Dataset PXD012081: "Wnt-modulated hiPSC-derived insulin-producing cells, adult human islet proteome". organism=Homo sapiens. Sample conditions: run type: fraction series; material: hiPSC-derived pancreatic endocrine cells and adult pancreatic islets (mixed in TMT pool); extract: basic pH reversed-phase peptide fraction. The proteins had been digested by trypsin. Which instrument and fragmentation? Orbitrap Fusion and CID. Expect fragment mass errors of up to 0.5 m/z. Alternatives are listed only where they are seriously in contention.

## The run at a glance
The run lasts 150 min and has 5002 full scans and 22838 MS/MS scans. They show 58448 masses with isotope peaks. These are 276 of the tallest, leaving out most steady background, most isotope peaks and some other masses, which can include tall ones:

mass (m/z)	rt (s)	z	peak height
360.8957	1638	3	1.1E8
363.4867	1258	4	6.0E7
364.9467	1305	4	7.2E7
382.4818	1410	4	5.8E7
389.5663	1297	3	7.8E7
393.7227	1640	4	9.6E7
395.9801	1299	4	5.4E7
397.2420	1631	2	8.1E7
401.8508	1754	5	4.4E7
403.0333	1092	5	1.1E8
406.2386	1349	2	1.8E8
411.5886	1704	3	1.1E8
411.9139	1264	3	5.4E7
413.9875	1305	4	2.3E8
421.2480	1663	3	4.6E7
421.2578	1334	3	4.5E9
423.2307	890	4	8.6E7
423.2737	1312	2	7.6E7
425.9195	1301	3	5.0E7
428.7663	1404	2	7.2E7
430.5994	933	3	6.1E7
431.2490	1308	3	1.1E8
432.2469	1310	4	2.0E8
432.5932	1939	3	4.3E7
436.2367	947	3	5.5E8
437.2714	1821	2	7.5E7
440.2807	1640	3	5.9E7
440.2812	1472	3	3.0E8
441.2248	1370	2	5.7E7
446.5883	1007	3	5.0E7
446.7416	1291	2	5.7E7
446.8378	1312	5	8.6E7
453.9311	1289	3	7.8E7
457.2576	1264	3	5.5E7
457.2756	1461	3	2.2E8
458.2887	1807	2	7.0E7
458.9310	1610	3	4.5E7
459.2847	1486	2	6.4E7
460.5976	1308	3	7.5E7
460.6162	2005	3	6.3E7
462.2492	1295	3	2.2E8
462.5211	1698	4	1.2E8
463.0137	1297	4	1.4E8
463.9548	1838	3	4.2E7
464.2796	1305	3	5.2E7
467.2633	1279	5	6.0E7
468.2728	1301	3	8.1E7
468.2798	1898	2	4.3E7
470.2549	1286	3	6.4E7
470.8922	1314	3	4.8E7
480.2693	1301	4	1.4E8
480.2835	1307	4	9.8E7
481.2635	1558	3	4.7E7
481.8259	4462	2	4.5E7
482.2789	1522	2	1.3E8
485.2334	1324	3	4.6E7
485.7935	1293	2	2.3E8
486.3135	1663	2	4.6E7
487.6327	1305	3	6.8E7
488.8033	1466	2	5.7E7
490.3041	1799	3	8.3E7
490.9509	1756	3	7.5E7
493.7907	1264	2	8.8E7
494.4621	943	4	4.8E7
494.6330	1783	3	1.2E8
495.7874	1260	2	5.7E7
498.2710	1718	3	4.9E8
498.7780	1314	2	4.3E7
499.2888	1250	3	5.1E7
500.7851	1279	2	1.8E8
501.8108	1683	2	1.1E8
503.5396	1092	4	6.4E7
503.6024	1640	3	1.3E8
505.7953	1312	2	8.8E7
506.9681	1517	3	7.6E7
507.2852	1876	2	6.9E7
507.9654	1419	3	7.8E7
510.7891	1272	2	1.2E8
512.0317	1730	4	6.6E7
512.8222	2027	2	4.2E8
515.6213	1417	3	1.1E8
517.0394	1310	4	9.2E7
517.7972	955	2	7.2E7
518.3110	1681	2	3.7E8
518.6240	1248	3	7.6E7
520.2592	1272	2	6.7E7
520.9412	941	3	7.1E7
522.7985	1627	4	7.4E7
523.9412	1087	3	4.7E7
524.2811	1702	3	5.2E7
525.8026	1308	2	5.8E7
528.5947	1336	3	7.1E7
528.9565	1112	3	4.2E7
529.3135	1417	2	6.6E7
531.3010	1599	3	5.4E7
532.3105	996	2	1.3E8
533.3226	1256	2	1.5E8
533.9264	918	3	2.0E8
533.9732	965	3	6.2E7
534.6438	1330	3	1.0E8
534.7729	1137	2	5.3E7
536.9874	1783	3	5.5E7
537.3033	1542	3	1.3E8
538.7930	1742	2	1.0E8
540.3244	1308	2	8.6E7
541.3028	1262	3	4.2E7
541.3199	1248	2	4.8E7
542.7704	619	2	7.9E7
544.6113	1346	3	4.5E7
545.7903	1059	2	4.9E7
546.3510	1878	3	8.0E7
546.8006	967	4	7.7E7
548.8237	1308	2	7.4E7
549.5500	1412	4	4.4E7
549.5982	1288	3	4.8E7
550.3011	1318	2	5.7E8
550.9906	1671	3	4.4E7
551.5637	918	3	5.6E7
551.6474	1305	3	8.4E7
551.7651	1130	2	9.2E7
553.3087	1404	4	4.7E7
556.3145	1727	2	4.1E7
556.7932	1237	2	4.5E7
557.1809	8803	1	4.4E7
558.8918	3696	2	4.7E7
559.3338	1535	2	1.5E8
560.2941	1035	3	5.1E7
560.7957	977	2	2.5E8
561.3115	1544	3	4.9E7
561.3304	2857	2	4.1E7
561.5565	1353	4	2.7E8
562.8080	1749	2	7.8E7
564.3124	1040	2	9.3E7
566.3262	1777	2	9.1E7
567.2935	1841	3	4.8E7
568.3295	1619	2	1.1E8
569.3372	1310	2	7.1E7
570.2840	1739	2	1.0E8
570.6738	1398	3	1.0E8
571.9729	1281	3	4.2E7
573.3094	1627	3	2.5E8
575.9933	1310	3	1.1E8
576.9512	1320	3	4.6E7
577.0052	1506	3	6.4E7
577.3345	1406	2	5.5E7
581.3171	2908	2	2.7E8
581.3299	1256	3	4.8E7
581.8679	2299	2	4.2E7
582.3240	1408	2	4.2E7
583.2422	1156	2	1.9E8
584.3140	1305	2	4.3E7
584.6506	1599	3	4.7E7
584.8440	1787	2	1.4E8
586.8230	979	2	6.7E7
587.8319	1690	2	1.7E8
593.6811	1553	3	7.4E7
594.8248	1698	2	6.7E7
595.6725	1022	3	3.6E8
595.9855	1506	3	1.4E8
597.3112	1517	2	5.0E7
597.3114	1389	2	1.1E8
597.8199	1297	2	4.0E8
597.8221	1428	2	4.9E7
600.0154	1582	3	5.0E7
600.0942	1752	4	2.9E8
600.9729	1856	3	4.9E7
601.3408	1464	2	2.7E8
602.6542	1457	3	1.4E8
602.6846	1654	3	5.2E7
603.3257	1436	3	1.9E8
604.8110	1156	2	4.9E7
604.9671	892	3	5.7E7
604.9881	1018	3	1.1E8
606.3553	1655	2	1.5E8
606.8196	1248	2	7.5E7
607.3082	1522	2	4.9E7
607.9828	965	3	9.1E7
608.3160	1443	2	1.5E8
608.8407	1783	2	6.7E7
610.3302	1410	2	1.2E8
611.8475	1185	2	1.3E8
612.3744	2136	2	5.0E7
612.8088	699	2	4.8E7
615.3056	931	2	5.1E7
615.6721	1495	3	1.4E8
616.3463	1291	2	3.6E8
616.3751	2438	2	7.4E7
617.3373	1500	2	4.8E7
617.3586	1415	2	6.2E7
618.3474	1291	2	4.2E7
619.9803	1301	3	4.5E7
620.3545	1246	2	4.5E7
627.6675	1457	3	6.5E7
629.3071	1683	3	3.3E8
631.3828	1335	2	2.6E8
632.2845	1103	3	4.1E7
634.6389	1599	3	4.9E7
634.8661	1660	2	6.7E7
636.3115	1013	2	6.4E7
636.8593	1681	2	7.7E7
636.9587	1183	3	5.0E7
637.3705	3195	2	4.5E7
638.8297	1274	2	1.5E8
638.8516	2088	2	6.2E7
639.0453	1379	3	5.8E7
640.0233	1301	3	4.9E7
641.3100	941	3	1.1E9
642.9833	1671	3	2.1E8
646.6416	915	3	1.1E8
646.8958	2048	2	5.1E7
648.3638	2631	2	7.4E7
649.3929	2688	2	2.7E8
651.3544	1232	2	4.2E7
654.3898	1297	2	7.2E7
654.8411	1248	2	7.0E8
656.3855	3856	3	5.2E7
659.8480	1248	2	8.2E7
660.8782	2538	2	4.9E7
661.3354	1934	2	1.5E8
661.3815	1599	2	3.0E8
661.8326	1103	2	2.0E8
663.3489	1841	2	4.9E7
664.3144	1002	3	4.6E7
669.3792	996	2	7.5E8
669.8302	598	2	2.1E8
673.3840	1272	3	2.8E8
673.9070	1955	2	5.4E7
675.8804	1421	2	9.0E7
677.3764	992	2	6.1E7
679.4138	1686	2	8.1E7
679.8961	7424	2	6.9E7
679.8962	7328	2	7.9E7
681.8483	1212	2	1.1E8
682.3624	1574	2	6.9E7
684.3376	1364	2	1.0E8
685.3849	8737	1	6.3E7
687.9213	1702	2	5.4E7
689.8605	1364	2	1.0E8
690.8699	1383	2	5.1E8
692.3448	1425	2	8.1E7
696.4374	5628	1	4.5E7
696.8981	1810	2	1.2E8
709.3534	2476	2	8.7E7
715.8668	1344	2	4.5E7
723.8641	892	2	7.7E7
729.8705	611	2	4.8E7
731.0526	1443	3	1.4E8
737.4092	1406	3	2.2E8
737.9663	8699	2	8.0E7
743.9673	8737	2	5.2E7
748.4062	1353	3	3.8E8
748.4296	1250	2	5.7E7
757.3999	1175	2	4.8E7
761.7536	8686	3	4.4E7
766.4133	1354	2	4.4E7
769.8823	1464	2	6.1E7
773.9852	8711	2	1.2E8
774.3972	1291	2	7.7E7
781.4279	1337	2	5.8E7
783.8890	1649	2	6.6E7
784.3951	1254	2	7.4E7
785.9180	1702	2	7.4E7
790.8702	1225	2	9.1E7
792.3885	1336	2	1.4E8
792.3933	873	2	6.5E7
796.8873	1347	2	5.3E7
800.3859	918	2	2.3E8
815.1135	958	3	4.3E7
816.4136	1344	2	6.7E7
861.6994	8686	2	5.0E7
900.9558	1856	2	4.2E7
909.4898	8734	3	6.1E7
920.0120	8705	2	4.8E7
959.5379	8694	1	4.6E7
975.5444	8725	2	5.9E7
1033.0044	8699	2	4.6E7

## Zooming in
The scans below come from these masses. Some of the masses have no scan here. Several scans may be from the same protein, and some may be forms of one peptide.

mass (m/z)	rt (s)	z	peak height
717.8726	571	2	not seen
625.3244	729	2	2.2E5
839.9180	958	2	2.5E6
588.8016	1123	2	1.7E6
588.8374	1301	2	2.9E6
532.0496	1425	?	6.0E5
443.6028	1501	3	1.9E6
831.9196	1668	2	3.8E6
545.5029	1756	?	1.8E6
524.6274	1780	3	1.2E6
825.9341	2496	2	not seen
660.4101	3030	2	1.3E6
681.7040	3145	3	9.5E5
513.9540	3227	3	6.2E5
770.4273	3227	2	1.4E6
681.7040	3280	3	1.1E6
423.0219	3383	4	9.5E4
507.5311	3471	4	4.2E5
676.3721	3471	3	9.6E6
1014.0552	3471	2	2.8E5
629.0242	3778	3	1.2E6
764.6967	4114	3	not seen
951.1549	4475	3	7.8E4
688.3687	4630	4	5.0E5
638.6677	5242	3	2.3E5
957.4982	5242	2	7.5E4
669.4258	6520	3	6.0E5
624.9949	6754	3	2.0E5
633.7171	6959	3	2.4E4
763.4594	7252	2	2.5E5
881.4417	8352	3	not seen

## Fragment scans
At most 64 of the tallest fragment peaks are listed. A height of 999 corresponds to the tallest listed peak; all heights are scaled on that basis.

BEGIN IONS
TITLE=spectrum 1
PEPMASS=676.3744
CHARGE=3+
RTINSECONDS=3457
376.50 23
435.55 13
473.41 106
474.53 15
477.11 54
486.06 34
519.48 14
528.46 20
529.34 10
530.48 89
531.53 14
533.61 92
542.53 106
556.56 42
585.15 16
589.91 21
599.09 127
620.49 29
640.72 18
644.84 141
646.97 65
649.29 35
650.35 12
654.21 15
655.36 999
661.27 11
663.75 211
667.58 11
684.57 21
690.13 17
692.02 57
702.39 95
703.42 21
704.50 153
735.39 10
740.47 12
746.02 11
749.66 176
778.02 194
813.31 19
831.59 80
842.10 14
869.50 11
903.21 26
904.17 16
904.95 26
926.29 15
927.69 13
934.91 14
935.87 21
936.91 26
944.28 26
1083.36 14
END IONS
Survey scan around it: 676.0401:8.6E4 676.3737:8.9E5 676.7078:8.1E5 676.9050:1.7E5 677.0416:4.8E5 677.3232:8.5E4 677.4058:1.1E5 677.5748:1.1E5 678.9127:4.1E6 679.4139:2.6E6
What each peak is: 376.50 = y1, 473.41 = y2, 530.48 = y3, 702.39 = y5, 831.59 = y6, 486.06 = b6^2, 542.53 = b7^2, 599.09 = b8^2, 663.75 = b9^2, 692.02 = b10^2, 749.66 = b11^2, 778.02 = b12^2, 684.57 = y5-H2O, 533.61 = b7-H2O^2, 589.91 = b8-H2O^2, 474.53 = y2 iso1, 531.53 = y3 iso1, 703.42 = y5 iso1
ID: [+229.1629]-IHC[+57.0215]TQTLLEGDGPK[+229.1629]
Probability correct: 99%
From: Cellular retinoic acid-binding protein 1 (CRABP1, P29762)

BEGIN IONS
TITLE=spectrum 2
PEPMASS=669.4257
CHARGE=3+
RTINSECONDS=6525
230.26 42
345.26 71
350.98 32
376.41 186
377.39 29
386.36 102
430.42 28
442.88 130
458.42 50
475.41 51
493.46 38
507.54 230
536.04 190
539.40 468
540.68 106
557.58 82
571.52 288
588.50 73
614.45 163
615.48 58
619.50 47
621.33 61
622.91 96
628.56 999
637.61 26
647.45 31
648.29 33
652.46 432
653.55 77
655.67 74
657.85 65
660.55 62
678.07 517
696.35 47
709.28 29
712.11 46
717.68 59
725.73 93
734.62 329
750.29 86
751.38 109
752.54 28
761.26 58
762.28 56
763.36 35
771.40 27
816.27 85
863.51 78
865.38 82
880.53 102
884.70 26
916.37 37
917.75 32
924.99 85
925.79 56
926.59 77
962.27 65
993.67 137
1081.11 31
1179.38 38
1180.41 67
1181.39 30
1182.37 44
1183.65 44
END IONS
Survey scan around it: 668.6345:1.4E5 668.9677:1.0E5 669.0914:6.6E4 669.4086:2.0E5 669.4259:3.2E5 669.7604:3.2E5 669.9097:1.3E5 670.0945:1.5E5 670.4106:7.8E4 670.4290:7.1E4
What each peak is: 376.41 = y1, 539.40 = y2, 652.46 = y3, 751.38 = y4, 865.38 = y5, 993.67 = y7, 350.98 = b2^2, 386.36 = b3^2, 884.70 = b4, 442.88 = b4^2, 507.54 = b5^2, 536.04 = b6^2, 571.52 = b7^2, 628.56 = b8^2, 678.07 = b9^2, 734.62 = b10^2, 816.27 = b11^2, 725.73 = b10-H2O^2, 377.39 = y1 iso1, 653.55 = y3 iso1, 752.54 = y4 iso1
ID: [+229.1629]-K[+229.1629]IALEGANVIYK[+229.1629]
Probability correct: 99%
From: TATA box-binding protein-like 1 (TBPL1, P62380)

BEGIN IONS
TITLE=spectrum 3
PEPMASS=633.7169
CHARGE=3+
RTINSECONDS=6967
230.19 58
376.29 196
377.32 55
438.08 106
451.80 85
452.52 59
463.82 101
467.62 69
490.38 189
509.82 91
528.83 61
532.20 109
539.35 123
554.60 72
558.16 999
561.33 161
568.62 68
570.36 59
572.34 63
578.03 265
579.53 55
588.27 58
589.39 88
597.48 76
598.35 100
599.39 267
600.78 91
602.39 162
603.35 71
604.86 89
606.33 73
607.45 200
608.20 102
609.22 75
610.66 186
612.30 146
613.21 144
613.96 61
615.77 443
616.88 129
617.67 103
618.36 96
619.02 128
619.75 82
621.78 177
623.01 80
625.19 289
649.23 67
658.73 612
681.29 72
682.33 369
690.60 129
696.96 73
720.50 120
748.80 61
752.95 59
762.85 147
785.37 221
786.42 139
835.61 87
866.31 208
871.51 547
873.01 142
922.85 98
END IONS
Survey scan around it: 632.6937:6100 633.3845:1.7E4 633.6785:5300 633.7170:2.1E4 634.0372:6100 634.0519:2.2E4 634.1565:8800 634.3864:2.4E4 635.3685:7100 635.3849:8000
What each peak is: nothing assigned
ID: no confident match

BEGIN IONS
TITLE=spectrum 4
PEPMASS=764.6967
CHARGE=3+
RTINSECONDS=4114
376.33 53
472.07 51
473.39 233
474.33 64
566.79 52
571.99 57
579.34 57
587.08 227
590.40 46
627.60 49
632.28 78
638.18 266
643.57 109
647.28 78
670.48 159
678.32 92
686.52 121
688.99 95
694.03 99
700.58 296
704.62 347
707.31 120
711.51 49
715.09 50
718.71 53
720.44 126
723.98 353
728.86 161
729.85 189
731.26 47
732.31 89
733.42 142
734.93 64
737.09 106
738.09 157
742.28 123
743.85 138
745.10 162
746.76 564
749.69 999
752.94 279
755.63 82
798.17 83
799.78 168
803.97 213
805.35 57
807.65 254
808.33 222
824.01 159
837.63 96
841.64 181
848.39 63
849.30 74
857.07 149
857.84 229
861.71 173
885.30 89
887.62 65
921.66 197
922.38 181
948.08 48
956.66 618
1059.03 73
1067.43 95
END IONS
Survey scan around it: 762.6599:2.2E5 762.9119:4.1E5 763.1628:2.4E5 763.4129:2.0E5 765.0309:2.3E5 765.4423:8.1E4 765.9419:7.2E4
What each peak is: 579.34 = y5, 678.32 = y6, 587.08 = b8^2, 643.57 = b9^2, 700.58 = b10^2, 743.85 = b11^2, 808.33 = b13^2, 857.84 = b14^2, 922.38 = b15^2, 731.26 = y7-H2O, 734.93 = b11-H2O^2, 848.39 = b14-H2O^2
ID: [+229.1629]-HPHDIIDDINSGAVEC[+57.0215]P[+15.9949]AS
Probability correct: 65%
Alternatives: anything else (confidence 35%)
From: Large ribosomal subunit protein uL11 (RPL12, P30050), if the peptide is right

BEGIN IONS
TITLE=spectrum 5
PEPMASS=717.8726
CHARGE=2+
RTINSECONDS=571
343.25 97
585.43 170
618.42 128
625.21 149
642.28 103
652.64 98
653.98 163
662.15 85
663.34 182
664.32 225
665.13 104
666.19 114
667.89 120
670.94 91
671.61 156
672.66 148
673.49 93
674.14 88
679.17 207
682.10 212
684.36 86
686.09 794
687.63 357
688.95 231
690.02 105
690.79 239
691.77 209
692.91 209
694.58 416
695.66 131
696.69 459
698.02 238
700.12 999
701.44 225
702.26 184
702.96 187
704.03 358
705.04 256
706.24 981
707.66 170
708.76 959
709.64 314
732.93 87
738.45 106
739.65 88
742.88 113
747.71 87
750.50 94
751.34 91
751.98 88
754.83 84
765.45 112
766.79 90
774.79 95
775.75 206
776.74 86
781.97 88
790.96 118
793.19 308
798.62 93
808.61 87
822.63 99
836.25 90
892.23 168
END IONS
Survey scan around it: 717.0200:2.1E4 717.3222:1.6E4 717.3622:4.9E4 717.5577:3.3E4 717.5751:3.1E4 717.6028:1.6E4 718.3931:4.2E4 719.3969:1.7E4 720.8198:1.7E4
What each peak is: nothing assigned
ID: no peptide assigned

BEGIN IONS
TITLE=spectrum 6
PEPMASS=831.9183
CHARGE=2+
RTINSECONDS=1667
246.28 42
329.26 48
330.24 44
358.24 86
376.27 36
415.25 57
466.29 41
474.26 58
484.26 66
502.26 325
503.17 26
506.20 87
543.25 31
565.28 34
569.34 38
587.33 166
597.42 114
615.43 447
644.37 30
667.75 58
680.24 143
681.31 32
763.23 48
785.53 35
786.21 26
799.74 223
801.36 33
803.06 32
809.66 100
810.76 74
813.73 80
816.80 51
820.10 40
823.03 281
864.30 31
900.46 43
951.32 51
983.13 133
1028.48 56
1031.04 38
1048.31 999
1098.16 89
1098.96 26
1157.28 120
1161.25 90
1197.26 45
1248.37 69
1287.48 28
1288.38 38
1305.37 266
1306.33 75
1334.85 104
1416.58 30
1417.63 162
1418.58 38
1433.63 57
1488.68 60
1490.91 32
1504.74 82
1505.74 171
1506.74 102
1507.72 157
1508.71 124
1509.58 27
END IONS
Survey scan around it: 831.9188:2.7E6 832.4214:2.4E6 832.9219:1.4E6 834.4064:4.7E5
What each peak is: 246.28 = y2, 506.20 = y4, 763.23 = y6, 864.30 = y7, 951.32 = y8, 1048.31 = y9, 1161.25 = y10, 1305.37 = y12, 358.24 = b1, 415.25 = b2, 502.26 = b3, 615.43 = b4, 900.46 = b7, 1028.48 = b8, 1417.63 = b11, 1488.68 = b12, 1287.48 = y12-H2O, 484.26 = b3-H2O, 597.42 = b4-H2O, 474.26 = a3, 587.33 = a4, 823.03 = parent-H2O^2, 503.17 = b3 iso1, 1306.33 = y12 iso1, 1418.58 = b11 iso1
ID: [+229.1629]-QGSIPSTQEMEAR
Probability correct: 99%
From: Abscission/NoCut checkpoint regulator (ZFYVE19, Q96K21)

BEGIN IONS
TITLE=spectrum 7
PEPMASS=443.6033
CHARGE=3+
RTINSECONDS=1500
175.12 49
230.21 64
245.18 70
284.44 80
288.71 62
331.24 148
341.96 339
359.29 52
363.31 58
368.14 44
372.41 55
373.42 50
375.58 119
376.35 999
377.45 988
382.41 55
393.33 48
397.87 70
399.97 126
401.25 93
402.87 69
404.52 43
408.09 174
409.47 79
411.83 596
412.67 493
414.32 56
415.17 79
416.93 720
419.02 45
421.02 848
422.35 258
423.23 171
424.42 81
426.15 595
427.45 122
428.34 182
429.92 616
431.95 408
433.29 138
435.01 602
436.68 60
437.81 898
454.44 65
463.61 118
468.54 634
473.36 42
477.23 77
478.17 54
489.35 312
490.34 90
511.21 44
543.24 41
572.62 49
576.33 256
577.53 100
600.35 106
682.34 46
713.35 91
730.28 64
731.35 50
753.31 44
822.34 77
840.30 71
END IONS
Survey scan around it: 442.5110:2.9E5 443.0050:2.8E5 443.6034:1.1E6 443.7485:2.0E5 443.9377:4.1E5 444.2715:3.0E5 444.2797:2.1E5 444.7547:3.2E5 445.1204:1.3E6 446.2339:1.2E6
What each peak is: 376.35 = y1, 489.35 = y2, 576.33 = y3, 682.34 = b4, 341.96 = b4^2, 753.31 = b5, 840.30 = b6, 421.02 = b6^2, 477.23 = b7^2, 359.29 = y1-NH3, 411.83 = b6-H2O^2, 437.81 = parent-H2O^3, 490.34 = y2 iso1
ID: [+229.1629]-HLSDASIK[+229.1629]
Probability correct: 98%
From: A-kinase anchor protein 17A (AKAP17A, Q02040)

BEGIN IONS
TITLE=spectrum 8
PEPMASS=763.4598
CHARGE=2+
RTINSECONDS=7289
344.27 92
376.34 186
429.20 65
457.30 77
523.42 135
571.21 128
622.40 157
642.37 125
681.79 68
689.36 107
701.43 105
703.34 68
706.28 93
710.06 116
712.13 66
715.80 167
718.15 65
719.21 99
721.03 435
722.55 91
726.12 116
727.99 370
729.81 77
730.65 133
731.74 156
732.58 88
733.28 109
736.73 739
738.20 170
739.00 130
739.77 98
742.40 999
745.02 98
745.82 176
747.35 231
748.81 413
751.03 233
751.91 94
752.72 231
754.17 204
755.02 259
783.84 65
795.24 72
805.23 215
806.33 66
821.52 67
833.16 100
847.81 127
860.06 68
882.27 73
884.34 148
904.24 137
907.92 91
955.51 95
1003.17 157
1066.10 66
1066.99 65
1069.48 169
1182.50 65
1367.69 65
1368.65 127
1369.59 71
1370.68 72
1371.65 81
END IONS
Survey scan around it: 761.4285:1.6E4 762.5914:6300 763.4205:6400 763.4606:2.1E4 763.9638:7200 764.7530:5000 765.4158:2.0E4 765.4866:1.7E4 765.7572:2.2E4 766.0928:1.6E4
What each peak is: 376.34 = y1, 523.42 = y2, 622.40 = y3, 721.03 = y4, 884.34 = y5, 955.51 = y6, 1069.48 = y7, 1182.50 = y8, 344.27 = b1, 457.30 = b2, 571.21 = b3, 642.37 = b4, 805.23 = b5, 904.24 = b6, 703.34 = y4-H2O, 429.20 = a2, 754.17 = parent-H2O^2, 806.33 = b5 iso1
ID: [+229.1629]-NINAYVVFK[+229.1629]
Probability correct: 99%
From: RNA-binding protein 34 (RBM34, P42696)

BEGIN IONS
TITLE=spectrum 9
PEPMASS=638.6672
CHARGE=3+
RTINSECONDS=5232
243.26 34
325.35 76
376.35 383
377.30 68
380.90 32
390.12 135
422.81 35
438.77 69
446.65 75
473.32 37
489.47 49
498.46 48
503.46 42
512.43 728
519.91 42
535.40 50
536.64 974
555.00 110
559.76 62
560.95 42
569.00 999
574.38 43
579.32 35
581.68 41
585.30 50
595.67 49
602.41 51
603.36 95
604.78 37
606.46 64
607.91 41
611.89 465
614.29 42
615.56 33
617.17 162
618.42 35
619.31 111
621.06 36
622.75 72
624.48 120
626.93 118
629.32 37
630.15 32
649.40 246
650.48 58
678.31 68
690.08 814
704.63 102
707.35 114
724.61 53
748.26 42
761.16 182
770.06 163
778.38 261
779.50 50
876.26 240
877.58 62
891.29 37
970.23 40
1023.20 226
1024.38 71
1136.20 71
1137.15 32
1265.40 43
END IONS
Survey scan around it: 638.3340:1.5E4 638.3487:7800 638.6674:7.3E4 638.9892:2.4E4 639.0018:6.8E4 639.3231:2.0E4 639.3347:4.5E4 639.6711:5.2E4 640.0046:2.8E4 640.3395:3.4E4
What each peak is: 376.35 = y1, 536.64 = y2, 649.40 = y3, 325.35 = y3^2, 778.38 = y4, 390.12 = y4^2, 519.91 = y6^2, 619.31 = b3, 748.26 = b4, 876.26 = b5, 438.77 = b5^2, 512.43 = b6^2, 569.00 = b7^2, 690.08 = b9^2, 770.06 = b10^2, 624.48 = b8-H2O^2, 650.48 = y3 iso1, 779.50 = y4 iso1
ID: [+229.1629]-M[+15.9949]NQEQFIELC[+57.0215]K[+229.1629]
Probability correct: 99%
From: TBC1 domain family member 9B (TBC1D9B, Q66K14)

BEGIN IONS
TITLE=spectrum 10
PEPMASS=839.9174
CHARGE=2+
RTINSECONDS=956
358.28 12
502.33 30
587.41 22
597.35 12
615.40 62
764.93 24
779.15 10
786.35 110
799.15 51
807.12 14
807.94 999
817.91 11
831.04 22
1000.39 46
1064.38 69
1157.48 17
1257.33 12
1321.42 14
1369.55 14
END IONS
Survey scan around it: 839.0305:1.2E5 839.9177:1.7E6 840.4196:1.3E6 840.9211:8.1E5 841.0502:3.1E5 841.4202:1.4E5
Against scan 6, this peptide measures about 16.00 Da heavier. Recurring here: that scan's b3 and b4. Moved by the same mass: scan 6's y9 to 1064.38.
What each peak is: 1064.38 = y9, 502.33 = b3, 615.40 = b4, 799.15 = b6, 1157.48 = b9, 597.35 = b4-H2O, 587.41 = a4, 1000.39 = a8, 831.04 = parent-H2O^2
ID: [+229.1629]-QGSIPSTQEM[+15.9949]EAR
Probability correct: 90%
From: Abscission/NoCut checkpoint regulator (ZFYVE19, Q96K21)

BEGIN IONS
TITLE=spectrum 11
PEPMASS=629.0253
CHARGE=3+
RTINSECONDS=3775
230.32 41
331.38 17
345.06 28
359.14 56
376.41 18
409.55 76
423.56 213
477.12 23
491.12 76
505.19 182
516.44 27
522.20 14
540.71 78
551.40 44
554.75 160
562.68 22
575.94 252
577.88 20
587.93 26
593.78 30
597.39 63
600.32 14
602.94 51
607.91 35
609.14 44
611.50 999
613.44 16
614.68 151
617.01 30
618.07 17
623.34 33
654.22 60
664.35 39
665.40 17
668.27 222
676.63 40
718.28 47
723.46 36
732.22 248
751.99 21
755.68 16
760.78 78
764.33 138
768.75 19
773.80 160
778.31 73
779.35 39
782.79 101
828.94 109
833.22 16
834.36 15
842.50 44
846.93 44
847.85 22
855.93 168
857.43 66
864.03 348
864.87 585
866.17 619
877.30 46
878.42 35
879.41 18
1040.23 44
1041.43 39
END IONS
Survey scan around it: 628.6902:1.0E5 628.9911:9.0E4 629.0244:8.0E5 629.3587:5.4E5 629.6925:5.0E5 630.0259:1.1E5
What each peak is: 551.40 = y4, 664.35 = y5, 778.31 = y6, 877.30 = y7, 764.33 = y10^2, 359.14 = b1, 423.56 = b3^2, 505.19 = b4^2, 554.75 = b5^2, 611.50 = b6^2, 668.27 = b7^2, 732.22 = b8^2, 782.79 = b9^2, 855.93 = b10^2, 773.80 = b9-H2O^2 or b9-NH3^2, 665.40 = y5 iso1, 779.35 = y6 iso1
ID: [+229.1629]-EK[+229.1629]EYVNIQTFR
Probability correct: 99%
From: Inositol polyphosphate 5-phosphatase OCRL (OCRL, Q01968)

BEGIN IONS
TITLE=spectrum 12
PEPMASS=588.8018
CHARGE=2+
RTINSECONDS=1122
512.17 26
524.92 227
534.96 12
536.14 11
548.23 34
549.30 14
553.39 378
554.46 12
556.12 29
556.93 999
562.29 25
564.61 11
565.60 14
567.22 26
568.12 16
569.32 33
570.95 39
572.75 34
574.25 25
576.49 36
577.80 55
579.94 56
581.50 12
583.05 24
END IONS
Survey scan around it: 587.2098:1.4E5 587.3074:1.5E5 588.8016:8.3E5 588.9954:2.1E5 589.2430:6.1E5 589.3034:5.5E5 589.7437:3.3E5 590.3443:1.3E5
What each peak is: nothing assigned
ID: [+229.1629]-M[+15.9949]M[+15.9949]YLTTR
Probability correct: 60%
Alternatives: anything else (confidence 40%)
From: Protein PALS2 (PALS2, Q9NZW5), if the peptide is right

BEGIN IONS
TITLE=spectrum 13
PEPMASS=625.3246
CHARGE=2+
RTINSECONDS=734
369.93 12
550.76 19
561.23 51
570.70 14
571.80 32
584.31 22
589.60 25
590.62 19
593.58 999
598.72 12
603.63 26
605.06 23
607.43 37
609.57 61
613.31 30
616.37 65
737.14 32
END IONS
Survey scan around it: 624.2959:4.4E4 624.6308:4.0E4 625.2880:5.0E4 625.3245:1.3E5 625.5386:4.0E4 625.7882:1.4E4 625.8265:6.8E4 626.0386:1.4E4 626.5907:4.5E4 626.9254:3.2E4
What each peak is: 607.43 = a3, 616.37 = parent-H2O^2
ID: [+229.1629]-EEM[+15.9949]QAQLR
Probability correct: 60%
Alternatives: anything else (confidence 40%)
From: SUN domain-containing protein 2 (SUN2, Q9UH99), if the peptide is right

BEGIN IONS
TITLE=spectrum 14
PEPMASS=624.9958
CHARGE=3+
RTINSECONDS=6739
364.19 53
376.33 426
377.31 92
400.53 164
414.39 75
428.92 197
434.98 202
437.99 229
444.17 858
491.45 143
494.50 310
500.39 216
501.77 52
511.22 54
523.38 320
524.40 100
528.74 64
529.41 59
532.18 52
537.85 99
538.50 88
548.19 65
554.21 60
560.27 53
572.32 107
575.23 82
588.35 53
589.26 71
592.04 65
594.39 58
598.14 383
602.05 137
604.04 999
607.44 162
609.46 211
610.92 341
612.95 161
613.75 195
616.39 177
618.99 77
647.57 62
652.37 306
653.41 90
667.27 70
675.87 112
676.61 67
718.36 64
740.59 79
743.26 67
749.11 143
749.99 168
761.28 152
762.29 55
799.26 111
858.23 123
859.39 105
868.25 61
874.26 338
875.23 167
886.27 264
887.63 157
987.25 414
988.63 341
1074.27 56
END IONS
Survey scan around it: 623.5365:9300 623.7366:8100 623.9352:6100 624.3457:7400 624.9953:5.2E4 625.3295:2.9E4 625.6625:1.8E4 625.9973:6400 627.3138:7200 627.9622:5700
What each peak is: 376.33 = y1, 523.38 = y2, 652.37 = y3, 799.26 = y4, 886.27 = y5, 500.39 = y6^2, 607.44 = y8^2, 761.28 = b5, 874.26 = b6, 437.99 = b6^2, 987.25 = b7, 494.50 = b7^2, 537.85 = b8^2, 675.87 = b10^2, 743.26 = b5-H2O, 428.92 = b6-H2O^2, 528.74 = b8-H2O^2, 377.31 = y1 iso1, 524.40 = y2 iso1, 653.41 = y3 iso1, 762.29 = b5 iso1, 875.23 = b6 iso1
ID: [+229.1629]-SDLDTLLSM[+15.9949]EM[+15.9949]K[+229.1629]
Probability correct: 99%
From: Engulfment and cell motility protein 2 (ELMO2, Q96JJ3)

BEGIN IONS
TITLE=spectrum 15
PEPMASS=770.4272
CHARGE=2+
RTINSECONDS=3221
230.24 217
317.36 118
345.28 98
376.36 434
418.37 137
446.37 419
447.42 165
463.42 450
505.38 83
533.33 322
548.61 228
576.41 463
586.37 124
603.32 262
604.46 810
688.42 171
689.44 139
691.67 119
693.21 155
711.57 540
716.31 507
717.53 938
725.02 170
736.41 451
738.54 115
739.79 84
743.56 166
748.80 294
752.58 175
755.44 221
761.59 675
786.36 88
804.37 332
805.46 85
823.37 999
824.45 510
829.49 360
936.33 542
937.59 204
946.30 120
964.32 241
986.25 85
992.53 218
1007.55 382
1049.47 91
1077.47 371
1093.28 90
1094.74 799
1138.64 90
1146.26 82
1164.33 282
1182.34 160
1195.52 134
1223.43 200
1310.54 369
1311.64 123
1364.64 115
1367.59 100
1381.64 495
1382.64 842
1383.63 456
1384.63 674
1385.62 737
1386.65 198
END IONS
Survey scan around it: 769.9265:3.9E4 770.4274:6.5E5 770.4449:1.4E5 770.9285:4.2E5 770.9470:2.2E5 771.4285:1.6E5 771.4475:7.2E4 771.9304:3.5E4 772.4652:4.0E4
What each peak is: 376.36 = y1, 463.42 = y2, 576.41 = y3, 736.41 = y4, 823.37 = y5, 936.33 = y6, 1007.55 = y7, 1094.74 = y8, 317.36 = b1, 446.37 = b2, 533.33 = b3, 604.46 = b4, 717.53 = b5, 804.37 = b6, 964.32 = b7, 1077.47 = b8, 586.37 = b4-H2O, 786.36 = b6-H2O, 418.37 = a2, 505.38 = a3, 761.59 = parent-H2O^2, 447.42 = b2 iso1, 805.46 = b6 iso1, 824.45 = y5 iso1
ID: [+229.1629]-SESALSC[+57.0215]LSK[+229.1629]
Probability correct: 99%
From: ATP-dependent RNA helicase DDX24 (DDX24, Q9GZR7)

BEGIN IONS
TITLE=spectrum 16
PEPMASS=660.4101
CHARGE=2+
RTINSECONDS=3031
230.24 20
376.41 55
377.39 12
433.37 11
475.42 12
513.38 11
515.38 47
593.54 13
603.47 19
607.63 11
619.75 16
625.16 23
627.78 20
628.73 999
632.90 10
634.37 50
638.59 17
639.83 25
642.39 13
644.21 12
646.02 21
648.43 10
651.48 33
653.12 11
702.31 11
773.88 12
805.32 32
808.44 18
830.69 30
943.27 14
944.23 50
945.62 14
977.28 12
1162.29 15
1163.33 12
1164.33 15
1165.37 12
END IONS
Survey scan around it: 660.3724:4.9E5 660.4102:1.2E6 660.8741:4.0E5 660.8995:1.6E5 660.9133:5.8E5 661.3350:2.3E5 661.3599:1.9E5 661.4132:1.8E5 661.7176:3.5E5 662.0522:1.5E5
What each peak is: 376.41 = y1, 830.69 = y6, 651.48 = parent-H2O^2
ID: [+229.1629]-M[+15.9949]LGAVQVK[+229.1629]
Probability correct: 90%
From: Syntaxin-binding protein 6 (STXBP6, Q8NFX7)

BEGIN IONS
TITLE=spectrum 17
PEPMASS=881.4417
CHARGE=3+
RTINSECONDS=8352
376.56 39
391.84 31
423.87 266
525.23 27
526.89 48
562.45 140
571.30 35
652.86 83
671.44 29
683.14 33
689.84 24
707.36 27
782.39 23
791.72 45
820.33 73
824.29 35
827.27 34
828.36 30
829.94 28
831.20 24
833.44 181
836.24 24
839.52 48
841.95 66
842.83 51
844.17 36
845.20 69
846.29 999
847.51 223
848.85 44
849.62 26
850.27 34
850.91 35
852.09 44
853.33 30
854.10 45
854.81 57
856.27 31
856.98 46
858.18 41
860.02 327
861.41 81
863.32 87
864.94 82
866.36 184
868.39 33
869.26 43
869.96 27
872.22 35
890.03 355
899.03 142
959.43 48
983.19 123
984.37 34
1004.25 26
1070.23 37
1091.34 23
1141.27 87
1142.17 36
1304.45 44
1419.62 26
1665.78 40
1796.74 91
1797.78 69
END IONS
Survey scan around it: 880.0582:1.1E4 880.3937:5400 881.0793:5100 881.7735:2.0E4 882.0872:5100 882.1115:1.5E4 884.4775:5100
What each peak is: 846.29 = y5, 423.87 = y5^2, 959.43 = y6, 707.36 = b5, 820.33 = b6, 983.19 = b7, 1141.27 = b9, 571.30 = b9^2, 1304.45 = b10, 652.86 = b10^2, 1419.62 = b11, 791.72 = b12^2, 1796.74 = b14, 899.03 = b14^2, 562.45 = b9-H2O^2, 833.44 = b13-H2O^2, 890.03 = b14-H2O^2, 984.37 = b7 iso1, 1142.17 = b9 iso1, 1797.78 = b14 iso1
ID: [+229.1629]-AAGYDLYSAYDYTIPPM[+15.9949]EK[+229.1629]
Probability correct: 99%
From: Deoxyuridine 5'-triphosphate nucleotidohydrolase, mitochondrial (DUT, P33316)

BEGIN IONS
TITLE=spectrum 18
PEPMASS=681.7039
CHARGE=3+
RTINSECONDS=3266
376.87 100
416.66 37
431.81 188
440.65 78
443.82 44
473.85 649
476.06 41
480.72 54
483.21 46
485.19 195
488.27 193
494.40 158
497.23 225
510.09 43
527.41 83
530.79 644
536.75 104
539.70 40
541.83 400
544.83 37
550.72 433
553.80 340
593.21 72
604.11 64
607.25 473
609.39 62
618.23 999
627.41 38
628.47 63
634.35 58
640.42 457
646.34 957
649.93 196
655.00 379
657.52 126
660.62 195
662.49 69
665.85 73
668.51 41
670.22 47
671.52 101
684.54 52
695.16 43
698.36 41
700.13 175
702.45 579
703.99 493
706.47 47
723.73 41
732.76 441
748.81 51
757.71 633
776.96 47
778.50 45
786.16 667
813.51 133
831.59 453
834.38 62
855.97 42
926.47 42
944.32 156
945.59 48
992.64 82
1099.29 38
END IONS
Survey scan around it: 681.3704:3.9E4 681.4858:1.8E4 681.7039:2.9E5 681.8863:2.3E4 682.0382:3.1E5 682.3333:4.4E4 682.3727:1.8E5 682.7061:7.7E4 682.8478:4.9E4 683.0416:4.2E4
What each peak is: nothing assigned
ID: unassigned

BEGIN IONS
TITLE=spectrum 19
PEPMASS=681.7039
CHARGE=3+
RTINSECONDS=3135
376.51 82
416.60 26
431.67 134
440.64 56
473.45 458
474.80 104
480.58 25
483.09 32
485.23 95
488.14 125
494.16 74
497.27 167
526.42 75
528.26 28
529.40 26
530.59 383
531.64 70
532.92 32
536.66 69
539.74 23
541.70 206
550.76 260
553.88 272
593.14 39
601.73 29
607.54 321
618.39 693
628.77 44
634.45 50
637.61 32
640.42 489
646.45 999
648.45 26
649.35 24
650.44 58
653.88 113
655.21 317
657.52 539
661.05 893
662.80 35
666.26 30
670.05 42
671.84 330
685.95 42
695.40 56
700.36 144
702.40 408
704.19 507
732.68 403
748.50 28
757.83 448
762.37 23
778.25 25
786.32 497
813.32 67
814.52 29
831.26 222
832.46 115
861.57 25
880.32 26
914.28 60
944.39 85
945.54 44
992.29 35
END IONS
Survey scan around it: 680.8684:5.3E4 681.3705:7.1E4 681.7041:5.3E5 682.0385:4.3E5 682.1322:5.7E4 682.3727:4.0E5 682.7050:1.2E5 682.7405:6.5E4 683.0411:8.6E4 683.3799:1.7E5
What each peak is: nothing assigned
ID: unassigned

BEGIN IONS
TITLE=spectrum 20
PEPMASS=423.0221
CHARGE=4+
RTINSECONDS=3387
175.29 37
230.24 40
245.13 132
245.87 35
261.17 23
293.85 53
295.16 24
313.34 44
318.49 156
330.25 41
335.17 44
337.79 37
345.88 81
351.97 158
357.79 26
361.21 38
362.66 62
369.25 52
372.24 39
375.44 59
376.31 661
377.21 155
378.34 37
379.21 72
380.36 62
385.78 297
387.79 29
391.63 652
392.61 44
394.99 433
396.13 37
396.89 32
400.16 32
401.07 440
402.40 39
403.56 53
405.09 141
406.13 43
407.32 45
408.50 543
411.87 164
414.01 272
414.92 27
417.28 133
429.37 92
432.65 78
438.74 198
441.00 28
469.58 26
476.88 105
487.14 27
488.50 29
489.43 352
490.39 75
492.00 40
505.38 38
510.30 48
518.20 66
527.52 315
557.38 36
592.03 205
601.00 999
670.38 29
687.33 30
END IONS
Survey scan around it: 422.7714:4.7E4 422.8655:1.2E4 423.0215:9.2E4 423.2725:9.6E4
What each peak is: 376.31 = y1, 489.43 = y2, 245.13 = y2^2, 476.88 = b4^2, 527.52 = b5^2, 351.97 = b5^3, 601.00 = b6^2, 401.07 = b6^3, 438.74 = b7^3, 592.03 = b6-H2O^2, 377.21 = y1 iso1, 490.39 = y2 iso1
ID: [+229.1629]-K[+229.1629]HLDTFLK[+229.1629]
Probability correct: 80%
Alternatives: anything else (confidence 20%)
From: Thiopurine S-methyltransferase (TPMT, P51580), if the peptide is right

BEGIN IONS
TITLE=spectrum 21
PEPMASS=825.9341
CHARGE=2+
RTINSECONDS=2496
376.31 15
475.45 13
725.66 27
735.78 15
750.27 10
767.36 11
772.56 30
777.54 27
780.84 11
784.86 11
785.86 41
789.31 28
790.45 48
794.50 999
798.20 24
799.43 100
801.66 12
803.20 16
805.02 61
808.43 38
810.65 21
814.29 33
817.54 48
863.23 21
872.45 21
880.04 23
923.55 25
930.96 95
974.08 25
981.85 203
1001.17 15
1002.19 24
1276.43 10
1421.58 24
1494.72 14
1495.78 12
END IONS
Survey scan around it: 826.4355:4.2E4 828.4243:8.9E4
What each peak is: 376.31 = y1, 789.31 = y5, 772.56 = y5-NH3
ID: [+229.1629]-LC[+57.0215]M[+15.9949]PDANEVK[+229.1629]
Probability correct: 90%
From: Inositol polyphosphate 5-phosphatase OCRL (OCRL, Q01968)

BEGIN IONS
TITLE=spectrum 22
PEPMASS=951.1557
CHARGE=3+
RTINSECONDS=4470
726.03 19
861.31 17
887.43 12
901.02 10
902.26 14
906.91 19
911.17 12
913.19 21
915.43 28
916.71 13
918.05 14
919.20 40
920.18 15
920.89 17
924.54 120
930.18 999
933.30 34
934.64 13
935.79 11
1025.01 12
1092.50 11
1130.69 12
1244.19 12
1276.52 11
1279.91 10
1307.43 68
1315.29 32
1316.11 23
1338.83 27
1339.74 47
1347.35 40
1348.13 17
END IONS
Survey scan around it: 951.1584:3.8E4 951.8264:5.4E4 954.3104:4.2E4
What each peak is: nothing assigned
ID: no reliable match

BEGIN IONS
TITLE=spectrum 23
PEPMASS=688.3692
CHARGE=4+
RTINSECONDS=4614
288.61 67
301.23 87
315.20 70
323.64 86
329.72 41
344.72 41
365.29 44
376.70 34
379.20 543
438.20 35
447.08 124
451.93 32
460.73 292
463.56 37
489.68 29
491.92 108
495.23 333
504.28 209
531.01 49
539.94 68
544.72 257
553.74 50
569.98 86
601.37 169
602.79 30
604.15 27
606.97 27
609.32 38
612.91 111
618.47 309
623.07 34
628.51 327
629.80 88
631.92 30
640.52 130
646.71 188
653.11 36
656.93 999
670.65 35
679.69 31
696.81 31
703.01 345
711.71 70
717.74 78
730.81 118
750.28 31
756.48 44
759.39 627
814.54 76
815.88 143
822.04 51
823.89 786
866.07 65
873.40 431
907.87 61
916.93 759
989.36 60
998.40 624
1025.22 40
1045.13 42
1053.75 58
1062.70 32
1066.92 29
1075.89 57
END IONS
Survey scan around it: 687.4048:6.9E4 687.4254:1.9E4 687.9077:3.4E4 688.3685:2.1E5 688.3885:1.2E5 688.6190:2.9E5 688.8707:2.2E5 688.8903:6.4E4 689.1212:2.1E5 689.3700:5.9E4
What each peak is: 504.28 = y4, 601.37 = y5, 301.23 = y5^2, 730.81 = y11^2, 759.39 = y12^2, 823.89 = y13^2, 873.40 = y14^2, 916.93 = y15^2, 998.40 = y16^2, 628.51 = b3, 756.48 = b4, 379.20 = b4^2, 460.73 = b5^2, 646.71 = b9^2, 1025.22 = b14^2, 1075.89 = b15^2
ID: [+229.1629]-NFHQYSVEGGK[+229.1629]ETLTPSELR
Probability correct: 99%
From: Protein S100-A14 (S100A14, Q9HCY8)

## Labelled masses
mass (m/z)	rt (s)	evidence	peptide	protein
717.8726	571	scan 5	unassigned	-
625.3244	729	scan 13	[+229.1629]-EEM[+15.9949]QAQLR (uncertain)	SUN2, if the peptide is right
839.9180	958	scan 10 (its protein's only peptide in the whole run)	[+229.1629]-QGSIPSTQEM[+15.9949]EAR	ZFYVE19 (rests on one peptide)
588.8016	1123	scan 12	[+229.1629]-M[+15.9949]M[+15.9949]YLTTR (uncertain)	PALS2, if the peptide is right
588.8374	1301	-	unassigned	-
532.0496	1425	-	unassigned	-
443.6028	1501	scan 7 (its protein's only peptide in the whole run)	[+229.1629]-HLSDASIK[+229.1629]	AKAP17A (rests on one peptide)
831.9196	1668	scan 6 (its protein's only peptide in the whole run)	[+229.1629]-QGSIPSTQEMEAR	ZFYVE19 (rests on one peptide)
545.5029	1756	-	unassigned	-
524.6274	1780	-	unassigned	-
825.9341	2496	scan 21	[+229.1629]-LC[+57.0215]M[+15.9949]PDANEVK[+229.1629]	OCRL
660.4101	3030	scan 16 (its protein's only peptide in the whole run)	[+229.1629]-M[+15.9949]LGAVQVK[+229.1629]	STXBP6 (rests on one peptide)
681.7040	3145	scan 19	unassigned	-
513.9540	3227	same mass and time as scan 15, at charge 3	[+229.1629]-SESALSC[+57.0215]LSK[+229.1629]	DDX24
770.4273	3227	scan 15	[+229.1629]-SESALSC[+57.0215]LSK[+229.1629]	DDX24
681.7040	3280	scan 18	unassigned	-
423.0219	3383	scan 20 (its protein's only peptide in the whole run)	[+229.1629]-K[+229.1629]HLDTFLK[+229.1629] (uncertain)	TPMT, if the peptide is right (rests on one peptide)
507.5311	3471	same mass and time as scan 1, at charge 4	[+229.1629]-IHC[+57.0215]TQTLLEGDGPK[+229.1629]	CRABP1
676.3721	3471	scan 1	[+229.1629]-IHC[+57.0215]TQTLLEGDGPK[+229.1629]	CRABP1
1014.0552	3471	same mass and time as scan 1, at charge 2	[+229.1629]-IHC[+57.0215]TQTLLEGDGPK[+229.1629]	CRABP1
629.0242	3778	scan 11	[+229.1629]-EK[+229.1629]EYVNIQTFR	OCRL
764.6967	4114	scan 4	[+229.1629]-HPHDIIDDINSGAVEC[+57.0215]P[+15.9949]AS (uncertain)	RPL12, if the peptide is right
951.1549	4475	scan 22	unassigned	-
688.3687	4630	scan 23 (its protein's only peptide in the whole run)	[+229.1629]-NFHQYSVEGGK[+229.1629]ETLTPSELR	S100A14 (rests on one peptide)
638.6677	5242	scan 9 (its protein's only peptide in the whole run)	[+229.1629]-M[+15.9949]NQEQFIELC[+57.0215]K[+229.1629]	TBC1D9B (rests on one peptide)
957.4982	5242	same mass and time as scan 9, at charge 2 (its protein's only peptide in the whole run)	[+229.1629]-M[+15.9949]NQEQFIELC[+57.0215]K[+229.1629]	TBC1D9B (rests on one peptide)
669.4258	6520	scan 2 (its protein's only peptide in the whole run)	[+229.1629]-K[+229.1629]IALEGANVIYK[+229.1629]	TBPL1 (rests on one peptide)
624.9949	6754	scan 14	[+229.1629]-SDLDTLLSM[+15.9949]EM[+15.9949]K[+229.1629]	ELMO2
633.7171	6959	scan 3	unassigned	-
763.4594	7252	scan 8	[+229.1629]-NINAYVVFK[+229.1629]	RBM34
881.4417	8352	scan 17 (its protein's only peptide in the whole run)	[+229.1629]-AAGYDLYSAYDYTIPPM[+15.9949]EK[+229.1629]	DUT (rests on one peptide)

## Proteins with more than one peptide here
- Scans 11 and 21: 2 peptides of Inositol polyphosphate 5-phosphatase OCRL (OCRL, Q01968). These scans cover residues 231-241 and 427-436 of its 901 residues.